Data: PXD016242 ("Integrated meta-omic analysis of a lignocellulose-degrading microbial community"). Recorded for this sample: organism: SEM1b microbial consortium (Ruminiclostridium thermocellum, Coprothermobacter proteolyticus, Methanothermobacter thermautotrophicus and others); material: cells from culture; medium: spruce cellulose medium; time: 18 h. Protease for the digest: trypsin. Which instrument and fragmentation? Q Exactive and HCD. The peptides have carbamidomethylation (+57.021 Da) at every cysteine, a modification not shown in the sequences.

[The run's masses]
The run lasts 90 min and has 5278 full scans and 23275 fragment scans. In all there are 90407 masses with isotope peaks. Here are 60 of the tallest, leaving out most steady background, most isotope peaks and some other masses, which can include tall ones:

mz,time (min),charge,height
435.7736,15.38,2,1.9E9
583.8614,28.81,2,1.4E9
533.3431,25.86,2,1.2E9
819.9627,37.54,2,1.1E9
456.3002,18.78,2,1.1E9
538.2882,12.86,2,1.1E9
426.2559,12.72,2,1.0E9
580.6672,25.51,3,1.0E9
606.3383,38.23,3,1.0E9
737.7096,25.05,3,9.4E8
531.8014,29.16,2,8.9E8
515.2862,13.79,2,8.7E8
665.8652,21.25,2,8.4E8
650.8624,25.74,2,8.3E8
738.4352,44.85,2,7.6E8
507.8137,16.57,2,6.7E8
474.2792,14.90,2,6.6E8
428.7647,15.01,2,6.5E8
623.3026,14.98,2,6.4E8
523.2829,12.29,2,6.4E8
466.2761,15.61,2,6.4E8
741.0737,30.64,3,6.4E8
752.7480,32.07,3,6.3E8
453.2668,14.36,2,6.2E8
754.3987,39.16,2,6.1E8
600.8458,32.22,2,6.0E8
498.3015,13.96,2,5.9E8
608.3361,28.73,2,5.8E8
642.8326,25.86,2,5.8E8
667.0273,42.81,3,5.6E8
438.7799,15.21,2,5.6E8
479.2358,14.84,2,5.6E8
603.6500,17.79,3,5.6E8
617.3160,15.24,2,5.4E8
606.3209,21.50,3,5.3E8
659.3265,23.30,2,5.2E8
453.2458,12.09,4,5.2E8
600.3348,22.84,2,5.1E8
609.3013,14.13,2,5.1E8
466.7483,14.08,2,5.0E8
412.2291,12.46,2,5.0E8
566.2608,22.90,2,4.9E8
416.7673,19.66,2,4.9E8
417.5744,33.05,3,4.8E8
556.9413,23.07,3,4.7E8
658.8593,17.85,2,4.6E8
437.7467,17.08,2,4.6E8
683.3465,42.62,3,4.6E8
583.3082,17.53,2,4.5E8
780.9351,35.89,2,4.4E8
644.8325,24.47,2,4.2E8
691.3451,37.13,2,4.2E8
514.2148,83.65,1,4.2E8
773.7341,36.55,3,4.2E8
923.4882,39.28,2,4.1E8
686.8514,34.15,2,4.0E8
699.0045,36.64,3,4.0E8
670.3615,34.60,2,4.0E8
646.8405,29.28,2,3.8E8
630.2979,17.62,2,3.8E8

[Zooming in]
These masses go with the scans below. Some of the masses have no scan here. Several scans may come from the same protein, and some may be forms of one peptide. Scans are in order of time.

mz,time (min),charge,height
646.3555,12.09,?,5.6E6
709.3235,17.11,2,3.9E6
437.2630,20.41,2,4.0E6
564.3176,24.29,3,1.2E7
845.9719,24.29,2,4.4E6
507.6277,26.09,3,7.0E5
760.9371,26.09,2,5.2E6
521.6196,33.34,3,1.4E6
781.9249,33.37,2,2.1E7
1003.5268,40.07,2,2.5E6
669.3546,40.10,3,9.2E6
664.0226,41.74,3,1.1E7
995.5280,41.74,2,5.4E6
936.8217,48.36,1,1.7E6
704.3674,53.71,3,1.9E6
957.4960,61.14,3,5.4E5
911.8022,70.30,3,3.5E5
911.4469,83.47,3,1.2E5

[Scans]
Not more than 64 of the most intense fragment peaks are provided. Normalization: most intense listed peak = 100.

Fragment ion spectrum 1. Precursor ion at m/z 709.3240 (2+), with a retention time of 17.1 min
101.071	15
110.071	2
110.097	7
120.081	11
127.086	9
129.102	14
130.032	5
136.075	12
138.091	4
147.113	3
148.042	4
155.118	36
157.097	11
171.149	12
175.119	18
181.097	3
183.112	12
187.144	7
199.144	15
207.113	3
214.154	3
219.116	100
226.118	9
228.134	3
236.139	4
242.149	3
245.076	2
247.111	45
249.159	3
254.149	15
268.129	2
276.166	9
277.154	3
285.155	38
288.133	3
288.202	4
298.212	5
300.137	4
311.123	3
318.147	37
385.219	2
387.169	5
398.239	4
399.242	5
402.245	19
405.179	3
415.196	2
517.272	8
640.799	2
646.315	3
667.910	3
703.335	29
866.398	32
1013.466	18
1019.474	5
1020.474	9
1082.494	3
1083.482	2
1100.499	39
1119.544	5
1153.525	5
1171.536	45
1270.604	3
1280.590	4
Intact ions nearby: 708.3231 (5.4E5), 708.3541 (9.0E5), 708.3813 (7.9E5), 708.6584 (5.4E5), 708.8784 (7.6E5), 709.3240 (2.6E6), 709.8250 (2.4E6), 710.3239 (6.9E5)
Match: M[+15.9949]VASFYGEDNIR
Chance of being right: 0.75
Fragment matches: a2 at 219.116; b2 at 247.111; y10 at 1171.536; y9 at 1100.499; b3 at 318.147; y7 at 866.398; y6 at 703.335; y3 at 402.245; y8 at 1013.466; y1 at 175.119; b3-CH4SO at 254.149; imm. Y at 136.075; b2-CH4SO at 183.112; imm. F at 120.081; y4 at 517.272; y10-H2O at 1153.525; b4-H2O at 387.169; y2 at 288.202; b3-H2O at 300.137; internal NI at 228.134; y9-H2O at 1082.494; b4 at 405.179; y5 at 646.315; y11 at 1270.604; y3-NH3 at 385.219; y9-NH3 at 1083.482; internal ED at 245.076

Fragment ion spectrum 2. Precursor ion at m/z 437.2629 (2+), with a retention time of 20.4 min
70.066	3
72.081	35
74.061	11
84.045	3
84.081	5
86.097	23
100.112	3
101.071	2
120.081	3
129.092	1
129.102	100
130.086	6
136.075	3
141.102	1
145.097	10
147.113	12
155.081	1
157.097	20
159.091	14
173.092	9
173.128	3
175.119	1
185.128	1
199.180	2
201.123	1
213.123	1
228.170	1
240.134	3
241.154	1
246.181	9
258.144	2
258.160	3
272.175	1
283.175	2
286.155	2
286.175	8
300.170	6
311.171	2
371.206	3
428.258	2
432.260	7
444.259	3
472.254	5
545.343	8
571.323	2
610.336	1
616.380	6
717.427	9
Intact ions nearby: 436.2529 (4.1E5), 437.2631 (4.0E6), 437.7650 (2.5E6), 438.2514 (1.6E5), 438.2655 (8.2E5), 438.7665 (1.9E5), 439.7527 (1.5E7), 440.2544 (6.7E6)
Match: GVTALWVK
Chance of being right: 0.99
Fragment matches: a2 at 129.102; imm. V at 72.081; imm. L/I at 86.097; b2 at 157.097; imm. W at 159.091; y1 at 147.113; imm. T at 74.061; internal TA-CO at 145.097; y2 at 246.181; y6 at 717.427; internal TA at 173.092; internal TAL at 286.175; y4 at 545.343; y3 at 432.260; y5 at 616.380; y1-NH3 at 130.086; internal LW at 300.170; internal TALW at 472.254; imm. K-NH3 at 84.081; internal VT-CO at 173.128; b3-H2O at 240.134; internal ALW at 371.206; internal WV-CO at 258.160; b3 at 258.144; precursor-H2O^2 at 428.258; b4-H2O at 311.171; internal WV at 286.155; internal VT at 201.123; b6-H2O at 610.336; y2-H2O at 228.170; internal LW-CO at 272.175; internal TA-H2O at 155.081; internal AL at 185.128

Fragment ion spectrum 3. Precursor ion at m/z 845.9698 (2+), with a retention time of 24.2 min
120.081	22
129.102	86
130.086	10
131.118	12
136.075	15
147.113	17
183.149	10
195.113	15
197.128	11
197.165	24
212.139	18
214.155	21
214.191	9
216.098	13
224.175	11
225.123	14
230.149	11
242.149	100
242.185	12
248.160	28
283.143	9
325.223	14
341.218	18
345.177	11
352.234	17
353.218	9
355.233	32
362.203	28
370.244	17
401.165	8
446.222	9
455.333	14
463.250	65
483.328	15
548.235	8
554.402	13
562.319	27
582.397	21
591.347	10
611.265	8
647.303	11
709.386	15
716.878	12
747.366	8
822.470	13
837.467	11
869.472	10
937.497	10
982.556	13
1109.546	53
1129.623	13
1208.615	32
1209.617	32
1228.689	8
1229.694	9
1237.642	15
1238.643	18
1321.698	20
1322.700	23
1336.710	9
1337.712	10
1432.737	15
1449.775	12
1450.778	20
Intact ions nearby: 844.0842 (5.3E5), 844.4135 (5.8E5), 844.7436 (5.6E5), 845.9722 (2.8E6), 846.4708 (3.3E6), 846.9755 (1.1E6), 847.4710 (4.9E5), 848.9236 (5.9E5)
Match: KIQLVGDDLFVTNTK
Chance of being right: 0.99
Fragment matches: internal IQ at 242.149; y1-H2O at 129.102; y4 at 463.250; y10 at 1109.546; y11 M+1 at 1209.617; y11 at 1208.615; internal IQL at 355.233; y3 at 362.203; y2 at 248.160; y5 at 562.319; y12 M+1 at 1322.700; imm. F at 120.081; internal IQ-CO at 214.155; b5 at 582.397; y12 at 1321.698; internal QLV at 341.218; y1 at 147.113; b3 at 370.244; b3-H2O at 352.234; y6 at 709.386; b4 at 483.328; y13-NH3 at 1432.737; a4 at 455.333; internal TN at 216.098; b9 at 982.556; b10 at 1129.623; a5 at 554.402; y7 at 822.470; b2 at 242.185; y3-NH3 at 345.177; y2-H2O at 230.149; b2-H2O at 224.175; y1-NH3 at 130.086; y8 at 937.497; b8 at 869.472; a2 at 214.191; y4-NH3 at 446.222; b3-NH3 at 353.218; b11 M+1 at 1229.694; b11 at 1228.689; internal GDDL at 401.165

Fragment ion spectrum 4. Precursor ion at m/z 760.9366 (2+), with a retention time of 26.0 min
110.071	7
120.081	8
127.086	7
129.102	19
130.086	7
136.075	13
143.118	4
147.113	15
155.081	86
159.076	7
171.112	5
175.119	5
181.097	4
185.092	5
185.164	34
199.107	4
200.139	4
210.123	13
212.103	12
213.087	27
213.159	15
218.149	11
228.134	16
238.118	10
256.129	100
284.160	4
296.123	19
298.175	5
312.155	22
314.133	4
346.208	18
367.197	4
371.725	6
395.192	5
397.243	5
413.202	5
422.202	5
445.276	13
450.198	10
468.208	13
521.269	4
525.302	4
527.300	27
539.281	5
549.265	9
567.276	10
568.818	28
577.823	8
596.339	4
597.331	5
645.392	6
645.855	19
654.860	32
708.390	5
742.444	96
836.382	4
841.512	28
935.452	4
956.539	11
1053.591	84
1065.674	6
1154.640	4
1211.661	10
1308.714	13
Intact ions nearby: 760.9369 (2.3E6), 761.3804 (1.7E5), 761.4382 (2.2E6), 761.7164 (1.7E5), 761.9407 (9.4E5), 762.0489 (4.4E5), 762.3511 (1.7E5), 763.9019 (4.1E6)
Match: IVPGTPDVPSIVGAAK
Chance of being right: 0.99
Fragment matches: internal PGT at 256.129; y8 at 742.444; internal PG at 155.081; y11 at 1053.591; a2 at 185.164; y14^2 at 654.860; y12-H2O^2 at 568.818; y9 at 841.512; y11^2 at 527.300; internal PD at 213.087; internal PDV at 312.155; internal TPD-H2O at 296.123; y1-H2O at 129.102; y14-H2O^2 at 645.855; y4 at 346.208; internal VGA at 228.134; y1 at 147.113; b2 at 213.159; y5 at 445.276; internal PGTPD at 468.208; y14 at 1308.714; y10 at 956.539; y2 at 218.149; internal PGT-H2O at 238.118; y13 at 1211.661; internal PGTPDV at 567.276; y12^2 at 577.823; internal GT at 159.076; internal PG-CO at 127.086; y1-NH3 at 130.086; y7 at 645.392; y8^2 at 371.725; internal VPSI at 397.243; internal PS at 185.092; y13-H2O^2 at 597.331; internal PSI at 298.175; internal TP-CO at 171.112; internal TPDV at 413.202; internal TP-H2O at 181.097; internal TPD at 314.133; y2-H2O at 200.139; internal VPS at 284.160; y12 at 1154.640; internal PSIVGA at 525.302; internal TP at 199.107

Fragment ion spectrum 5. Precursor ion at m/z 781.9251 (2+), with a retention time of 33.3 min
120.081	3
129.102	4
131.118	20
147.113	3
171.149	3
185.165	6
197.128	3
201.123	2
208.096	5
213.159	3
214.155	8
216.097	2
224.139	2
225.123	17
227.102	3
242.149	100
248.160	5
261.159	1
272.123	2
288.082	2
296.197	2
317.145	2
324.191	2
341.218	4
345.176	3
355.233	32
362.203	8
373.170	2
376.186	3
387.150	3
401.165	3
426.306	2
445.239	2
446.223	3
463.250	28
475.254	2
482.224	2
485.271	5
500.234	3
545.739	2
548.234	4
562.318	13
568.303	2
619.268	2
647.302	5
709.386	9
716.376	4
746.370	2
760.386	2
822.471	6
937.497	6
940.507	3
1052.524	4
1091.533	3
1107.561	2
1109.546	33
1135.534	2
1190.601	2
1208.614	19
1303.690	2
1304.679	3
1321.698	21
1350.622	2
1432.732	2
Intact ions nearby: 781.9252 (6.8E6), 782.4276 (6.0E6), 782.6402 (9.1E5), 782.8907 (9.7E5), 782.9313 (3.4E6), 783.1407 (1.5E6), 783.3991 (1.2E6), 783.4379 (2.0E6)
Relative to scan 3, this peptide measures about 128.09 Da lighter. Shared peaks include scan 3's y4, y5, y6, y7, y8, y10, y11 and y12. Moved by the same mass: that scan's b3 to 242.149 (b2 here), b4 to 355.233 (b3 here).
Match: IQLVGDDLFVTNTK
Chance of being right: 0.99
Fragment matches: b2 at 242.149; y10 at 1109.546; b3 at 355.233; y4 at 463.250; y12 at 1321.698; y11 at 1208.614; b2-NH3 at 225.123; y5 at 562.318; y6 at 709.386; y3 at 362.203; a2 at 214.155; internal LV-CO at 185.165; y7 at 822.471; y8 at 937.497; y2 at 248.160; y9 at 1052.524; internal QLV at 341.218; y1-H2O at 129.102; y13-H2O^2 at 716.376; internal DLF at 376.186; internal GDDL at 401.165; internal LV at 213.159; y4-NH3 at 446.223; y1 at 147.113; imm. F at 120.081; y3-NH3 at 345.176; internal VGDD at 387.150; y10-H2O at 1091.533; y12-NH3 at 1304.679; internal TN at 216.097; y4-H2O at 445.239; internal GDD at 288.082; internal TNT at 317.145; b2-H2O at 224.139; internal VT at 201.123; y11-H2O at 1190.601; y13-NH3 at 1432.732; internal DLFV at 475.254; y12-H2O at 1303.690; internal VGD at 272.123; internal LF at 261.159

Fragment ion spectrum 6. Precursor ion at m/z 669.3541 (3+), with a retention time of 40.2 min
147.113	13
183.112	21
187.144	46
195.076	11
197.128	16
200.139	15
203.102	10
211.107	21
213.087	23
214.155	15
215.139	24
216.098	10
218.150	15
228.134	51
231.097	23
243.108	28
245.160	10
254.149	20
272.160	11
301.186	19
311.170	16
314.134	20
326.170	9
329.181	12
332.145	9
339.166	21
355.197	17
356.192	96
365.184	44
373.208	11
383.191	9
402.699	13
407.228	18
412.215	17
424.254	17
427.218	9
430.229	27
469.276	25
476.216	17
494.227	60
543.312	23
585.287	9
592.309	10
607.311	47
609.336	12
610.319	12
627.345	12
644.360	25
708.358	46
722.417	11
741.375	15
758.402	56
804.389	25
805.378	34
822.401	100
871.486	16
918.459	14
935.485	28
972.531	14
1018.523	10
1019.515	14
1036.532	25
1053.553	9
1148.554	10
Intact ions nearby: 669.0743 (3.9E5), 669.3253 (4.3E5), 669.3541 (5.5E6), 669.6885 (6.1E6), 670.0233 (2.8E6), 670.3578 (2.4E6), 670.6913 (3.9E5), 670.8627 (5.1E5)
Match: LNQIGTLTETLNTIEM[+15.9949]AK
Chance of being right: 0.99
Fragment matches: y7 at 822.401; b3 at 356.192; y4 at 494.227; y7-CH4SO at 758.402; b2 at 228.134; y5 at 607.311; internal TL-CO at 187.144; y6 at 708.358; y3 at 365.184; y7-NH3 at 805.378; internal NQ at 243.108; y8 at 935.485; y4-CH4SO at 430.229; b4 at 469.276; y9 at 1036.532; y7-H2O at 804.389; y6-CH4SO at 644.360; internal TL at 215.139; y5-CH4SO at 543.312; internal TE at 231.097; internal TE-H2O at 213.087; b2-NH3 at 211.107; b3-NH3 at 339.166; internal IGT-H2O at 254.149; internal TET-H2O at 314.134; y3-CH4SO at 301.186; y4-H2O at 476.216; internal TL-H2O at 197.128; y8-CH4SO at 871.486; internal TLN-H2O at 311.170; y2 at 218.150; a2 at 200.139; y8-NH3 at 918.459; y9-NH3 at 1019.515; y9-CH4SO at 972.531; y7-H2O^2 at 402.699; y1 at 147.113; b6-H2O at 609.336; b6 at 627.345; b6-NH3 at 610.319; internal TLN at 329.181; internal IGT at 272.160; internal GTLT at 373.208; b7-H2O at 722.417; internal TE-CO at 203.102; y9-H2O at 1018.523; internal NT at 216.098; y10-NH3 at 1148.554; internal TET at 332.145; b10-H2O at 1053.553

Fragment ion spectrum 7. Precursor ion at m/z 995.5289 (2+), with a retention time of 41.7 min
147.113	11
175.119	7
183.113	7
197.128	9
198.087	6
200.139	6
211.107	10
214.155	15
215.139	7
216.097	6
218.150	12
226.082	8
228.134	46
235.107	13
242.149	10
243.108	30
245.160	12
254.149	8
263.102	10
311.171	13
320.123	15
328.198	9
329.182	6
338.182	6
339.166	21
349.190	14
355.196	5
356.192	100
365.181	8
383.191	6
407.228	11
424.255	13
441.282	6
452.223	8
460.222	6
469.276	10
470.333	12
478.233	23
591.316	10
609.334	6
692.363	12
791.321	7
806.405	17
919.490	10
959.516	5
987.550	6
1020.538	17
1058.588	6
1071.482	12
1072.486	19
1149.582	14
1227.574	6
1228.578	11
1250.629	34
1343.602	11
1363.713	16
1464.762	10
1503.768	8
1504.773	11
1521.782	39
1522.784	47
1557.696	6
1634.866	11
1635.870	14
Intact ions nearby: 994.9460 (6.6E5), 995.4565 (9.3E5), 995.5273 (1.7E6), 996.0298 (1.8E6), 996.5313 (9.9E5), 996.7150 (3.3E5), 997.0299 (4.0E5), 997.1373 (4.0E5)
Against scan 6, the neutral mass is about 16.00 Da lighter. Shared peaks include scan 6's b2, b3, b4, y1 and y2. Moved by the same mass: that scan's y3 to 349.190, y4 to 478.233, y5 to 591.316, y6 to 692.363, y7 to 806.405.
Match: LNQIGTLTETLNTIEMAK
Chance of being right: 0.99
Fragment matches: b3 at 356.192; y14 M+1 at 1522.784; b2 at 228.134; y14 at 1521.782; y11 at 1250.629; internal NQ at 243.108; y4 at 478.233; b3-NH3 at 339.166; y7 at 806.405; y9 at 1020.538; y12 at 1363.713; internal QI-CO at 214.155; y3 at 349.190; y15 M+1 at 1635.870; y10 at 1149.582; internal TLN-H2O at 311.171; y2 at 218.150; y6 at 692.363; y14-H2O M+1 at 1504.773; y1 at 147.113; y15 at 1634.866; y5 at 591.316; internal QI at 242.149; b4 at 469.276; b2-NH3 at 211.107; y8 at 919.490; y13 at 1464.762; internal TL-H2O at 197.128; a3 at 328.198; y14-H2O at 1503.768; internal TL at 215.139; y4-H2O at 460.222; a4 at 441.282; internal NT-H2O at 198.087; internal TLN at 329.182; internal NT at 216.097; b6-H2O at 609.334; b3-H2O at 338.182; a2 at 200.139

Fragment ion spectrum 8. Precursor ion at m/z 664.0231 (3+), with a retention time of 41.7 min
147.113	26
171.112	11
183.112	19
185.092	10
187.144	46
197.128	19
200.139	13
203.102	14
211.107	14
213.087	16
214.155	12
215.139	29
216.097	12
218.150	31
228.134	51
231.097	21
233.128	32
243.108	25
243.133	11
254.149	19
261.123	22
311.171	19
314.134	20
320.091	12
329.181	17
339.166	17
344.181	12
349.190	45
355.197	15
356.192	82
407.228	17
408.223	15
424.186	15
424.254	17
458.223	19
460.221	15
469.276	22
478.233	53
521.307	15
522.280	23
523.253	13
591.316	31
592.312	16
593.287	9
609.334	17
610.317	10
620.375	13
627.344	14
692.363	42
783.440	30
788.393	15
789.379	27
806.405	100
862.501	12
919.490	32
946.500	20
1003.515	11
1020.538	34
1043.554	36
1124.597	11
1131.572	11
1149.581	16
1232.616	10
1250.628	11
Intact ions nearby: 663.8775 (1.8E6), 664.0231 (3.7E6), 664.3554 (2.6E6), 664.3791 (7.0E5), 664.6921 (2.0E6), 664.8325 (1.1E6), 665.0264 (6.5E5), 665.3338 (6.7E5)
The same neutral mass as scan 7, in a different charge state and at about the same time. Shared peaks include that scan's y4, y5, y6, y7, y8, y9, y10 and y11.
Match: LNQIGTLTETLNTIEMAK
Chance of being right: 0.99
Fragment matches: y7 at 806.405; b3 at 356.192; y4 at 478.233; b2 at 228.134; internal TL-CO at 187.144; y3 at 349.190; y6 at 692.363; y9 at 1020.538; y8 at 919.490; y5 at 591.316; y2 at 218.150; internal TL at 215.139; y7-NH3 at 789.379; y1 at 147.113; internal NQ at 243.108; b4 at 469.276; internal TE at 231.097; internal TL-H2O at 197.128; internal TLN-H2O at 311.171; internal ETLN at 458.223; b3-NH3 at 339.166; internal TLN at 329.181; b6-H2O at 609.334; internal TE-H2O at 213.087; y10 at 1149.581; y7-H2O at 788.393; y4-H2O at 460.221; internal TE-CO at 203.102; b2-NH3 at 211.107; b6 at 627.344; a2 at 200.139; internal NT at 216.097; internal LTE at 344.181; y9-NH3 at 1003.515; internal IE at 243.133; y11 at 1250.628; y10-H2O at 1131.572; b6-NH3 at 610.317; y11-H2O at 1232.616
Probable second peptide in the scan: LGIPYYVLNFK, 2+, precursor 663.88. Ions: b2 at 171.112; y3 at 408.223; y4 at 521.307; y5 at 620.375; y6 at 783.440; y7 at 946.500; y8 at 1043.554

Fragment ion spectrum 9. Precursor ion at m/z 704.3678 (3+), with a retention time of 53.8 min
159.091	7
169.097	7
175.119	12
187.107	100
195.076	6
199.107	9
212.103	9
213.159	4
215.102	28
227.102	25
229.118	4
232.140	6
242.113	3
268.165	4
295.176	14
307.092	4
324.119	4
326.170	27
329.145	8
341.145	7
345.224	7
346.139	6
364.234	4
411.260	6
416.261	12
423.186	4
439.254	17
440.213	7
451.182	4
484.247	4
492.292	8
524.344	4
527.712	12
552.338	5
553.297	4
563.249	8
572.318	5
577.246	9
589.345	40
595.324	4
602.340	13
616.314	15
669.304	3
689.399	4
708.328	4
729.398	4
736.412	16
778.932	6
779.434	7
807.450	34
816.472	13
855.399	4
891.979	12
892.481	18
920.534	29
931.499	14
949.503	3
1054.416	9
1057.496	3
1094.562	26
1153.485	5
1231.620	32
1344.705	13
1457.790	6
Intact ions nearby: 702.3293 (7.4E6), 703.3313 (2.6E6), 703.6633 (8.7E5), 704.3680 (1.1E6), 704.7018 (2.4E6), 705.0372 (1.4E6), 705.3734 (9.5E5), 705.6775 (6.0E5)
Match: DVNPEVLIHYDLTWALGR
Chance of being right: 0.99
Fragment matches: a2 at 187.107; y10 at 1231.620; b2 at 215.102; internal PEV at 326.170; y9 at 1094.562; internal PE at 227.102; y15^2 M+1 at 892.481; internal PEVL at 439.254; y10^2 at 616.314; y8 at 931.499; y11 at 1344.705; y5 at 602.340; y7 at 816.472; y1 at 175.119; y4 at 416.261; y15^2 at 891.979; internal PE-CO at 199.107; internal NP at 212.103; b3 at 329.145; imm. W at 159.091; internal VNPE at 440.213; y3 at 345.224; y13^2 M+1 at 779.434; internal NPE at 341.145; y12 at 1457.790; y2 at 232.140; y13^2 at 778.932; internal PEVLI at 552.338; internal VL at 213.159; internal PEVLIH at 689.399; y12^2 at 729.398; internal EV at 229.118; internal LIH at 364.234

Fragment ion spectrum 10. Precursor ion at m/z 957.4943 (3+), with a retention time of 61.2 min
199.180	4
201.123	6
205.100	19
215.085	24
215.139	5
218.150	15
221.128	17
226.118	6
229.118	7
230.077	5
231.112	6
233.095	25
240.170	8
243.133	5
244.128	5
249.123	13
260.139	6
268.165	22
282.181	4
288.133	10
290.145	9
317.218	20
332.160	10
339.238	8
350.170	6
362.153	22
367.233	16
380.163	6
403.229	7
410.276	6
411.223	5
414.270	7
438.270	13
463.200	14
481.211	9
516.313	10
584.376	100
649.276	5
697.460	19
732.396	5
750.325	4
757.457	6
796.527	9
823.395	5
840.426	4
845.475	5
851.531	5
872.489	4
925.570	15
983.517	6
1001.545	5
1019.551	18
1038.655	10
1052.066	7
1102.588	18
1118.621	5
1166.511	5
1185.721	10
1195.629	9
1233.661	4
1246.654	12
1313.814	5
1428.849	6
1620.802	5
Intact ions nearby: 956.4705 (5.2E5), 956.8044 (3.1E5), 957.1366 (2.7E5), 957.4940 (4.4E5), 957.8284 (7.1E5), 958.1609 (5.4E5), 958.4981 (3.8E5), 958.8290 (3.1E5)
Match: MTFTWTTTDEEVDKFLEVIPGIVAK
Chance of being right: 0.99
Fragment matches: y6 at 584.376; b2 at 233.095; b2-H2O at 215.085; internal IPG at 268.165; b3-H2O at 362.153; y3 at 317.218; y7 at 697.460; a2 at 205.100; y20^2 at 1102.588; internal TF-CO at 221.128; internal VIPG at 367.233; y2 at 218.150; y9 at 925.570; b4-H2O at 463.200; internal TF at 249.123; internal PGIVA at 438.270; internal TW at 288.133; internal TFT-H2O at 332.160; y11 at 1185.721; y10 at 1038.655; b4 at 481.211; y8 at 796.527; y21^2 at 1195.629; internal EV at 229.118; y19^2 at 1052.066; internal TF-H2O at 231.112; b3 at 380.163; y2-NH3 at 201.123; y13 at 1428.849; internal TFT at 350.170; internal TW-CO at 260.139; internal LE at 243.133; internal LE-CO at 215.139; y12 at 1313.814; internal DK at 244.128; y18^2 at 1001.545; b5-H2O at 649.276; b6-H2O at 750.325

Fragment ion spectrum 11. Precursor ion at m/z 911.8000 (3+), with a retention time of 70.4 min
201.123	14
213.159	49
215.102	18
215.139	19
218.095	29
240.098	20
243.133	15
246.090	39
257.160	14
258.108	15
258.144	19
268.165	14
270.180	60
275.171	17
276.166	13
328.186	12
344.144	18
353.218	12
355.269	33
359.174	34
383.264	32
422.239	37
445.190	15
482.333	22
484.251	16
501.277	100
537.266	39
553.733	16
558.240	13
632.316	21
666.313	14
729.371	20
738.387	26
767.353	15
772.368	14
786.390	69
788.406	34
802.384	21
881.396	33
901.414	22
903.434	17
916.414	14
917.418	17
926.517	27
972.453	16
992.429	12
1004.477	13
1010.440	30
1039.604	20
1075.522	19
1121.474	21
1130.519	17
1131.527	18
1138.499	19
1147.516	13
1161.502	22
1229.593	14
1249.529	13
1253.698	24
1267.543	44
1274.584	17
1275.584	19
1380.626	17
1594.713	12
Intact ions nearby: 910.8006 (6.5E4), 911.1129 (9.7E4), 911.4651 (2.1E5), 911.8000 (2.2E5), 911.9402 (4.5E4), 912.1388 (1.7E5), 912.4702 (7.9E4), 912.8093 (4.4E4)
Match: LVGIVTIDDIVDVIEQENTEDFQK at M+1
Chance of being right: 0.99
Fragment matches: b3 at 270.180; b2 at 213.159; y10 at 1267.543; y4 at 537.266; y3 at 422.239; a4 at 355.269; y7 at 881.396; b4 at 383.264; y8 at 1010.440; b9 at 926.517; b12 at 1253.698; b5 at 482.333; y9-NH3 at 1121.474; b10 at 1039.604; y9 at 1138.499; y2-NH3 at 258.144; internal IDD at 344.144; y11 at 1380.626; y2 at 275.171; y6 at 767.353; internal TIDD at 445.190; y2-H2O at 257.160; y5 at 666.313; y10-H2O at 1249.529; y8-H2O at 992.429; y13 at 1594.713; internal DIV at 328.186

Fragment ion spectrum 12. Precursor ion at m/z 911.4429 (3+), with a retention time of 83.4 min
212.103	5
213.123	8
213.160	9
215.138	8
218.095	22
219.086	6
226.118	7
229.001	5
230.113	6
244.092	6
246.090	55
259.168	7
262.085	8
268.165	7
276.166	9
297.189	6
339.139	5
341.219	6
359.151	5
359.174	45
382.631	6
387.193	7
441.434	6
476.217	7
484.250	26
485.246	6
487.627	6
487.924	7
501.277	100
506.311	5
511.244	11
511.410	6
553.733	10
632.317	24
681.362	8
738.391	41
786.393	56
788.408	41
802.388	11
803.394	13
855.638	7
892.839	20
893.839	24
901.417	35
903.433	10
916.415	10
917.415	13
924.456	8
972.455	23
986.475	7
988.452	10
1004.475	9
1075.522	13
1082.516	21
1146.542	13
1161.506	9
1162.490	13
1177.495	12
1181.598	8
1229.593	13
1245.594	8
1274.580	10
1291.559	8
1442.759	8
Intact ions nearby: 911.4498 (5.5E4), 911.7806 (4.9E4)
Match: none found

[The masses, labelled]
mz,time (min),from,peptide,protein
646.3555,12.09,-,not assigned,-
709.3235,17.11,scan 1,M[+15.9949]VASFYGEDNIR (uncertain),-
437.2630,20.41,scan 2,GVTALWVK,nifS
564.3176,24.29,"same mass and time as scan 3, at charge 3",KIQLVGDDLFVTNTK,eno
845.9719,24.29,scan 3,KIQLVGDDLFVTNTK,eno
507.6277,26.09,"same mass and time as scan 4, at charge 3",IVPGTPDVPSIVGAAK,nifS
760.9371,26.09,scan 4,IVPGTPDVPSIVGAAK,nifS
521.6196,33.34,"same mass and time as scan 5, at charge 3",IQLVGDDLFVTNTK,eno
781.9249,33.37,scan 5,IQLVGDDLFVTNTK,eno
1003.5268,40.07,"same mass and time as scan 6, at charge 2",LNQIGTLTETLNTIEM[+15.9949]AK,eno
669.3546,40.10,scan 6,LNQIGTLTETLNTIEM[+15.9949]AK,eno
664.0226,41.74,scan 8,LNQIGTLTETLNTIEMAK,eno
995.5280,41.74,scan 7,LNQIGTLTETLNTIEMAK,eno
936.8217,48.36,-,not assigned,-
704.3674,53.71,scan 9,DVNPEVLIHYDLTWALGR,nifS
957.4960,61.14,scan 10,MTFTWTTTDEEVDKFLEVIPGIVAK,nifS
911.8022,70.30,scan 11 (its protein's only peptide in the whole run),LVGIVTIDDIVDVIEQENTEDFQK at M+1,Magnesium transporter MgtE (A3DGS8) (rests on one peptide)
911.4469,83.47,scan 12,not assigned,-

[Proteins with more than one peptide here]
- Scans 2, 4, 9 and 10: 4 peptides of Iron-sulfur cofactor synthesis protein (nifS, B5Y9N1, Coprothermobacter proteolyticus). These scans cover residues 169-186, 211-218, 236-251 and 356-380 of its 394 residues.
- Scans 3, 5, 6, 7 and 8: 3 peptides of Enolase (eno, A0A1H3A0H0, Tepidimicrobium xylanilyticum). These scans cover residues 308-322 and 340-357 of its 430 residues.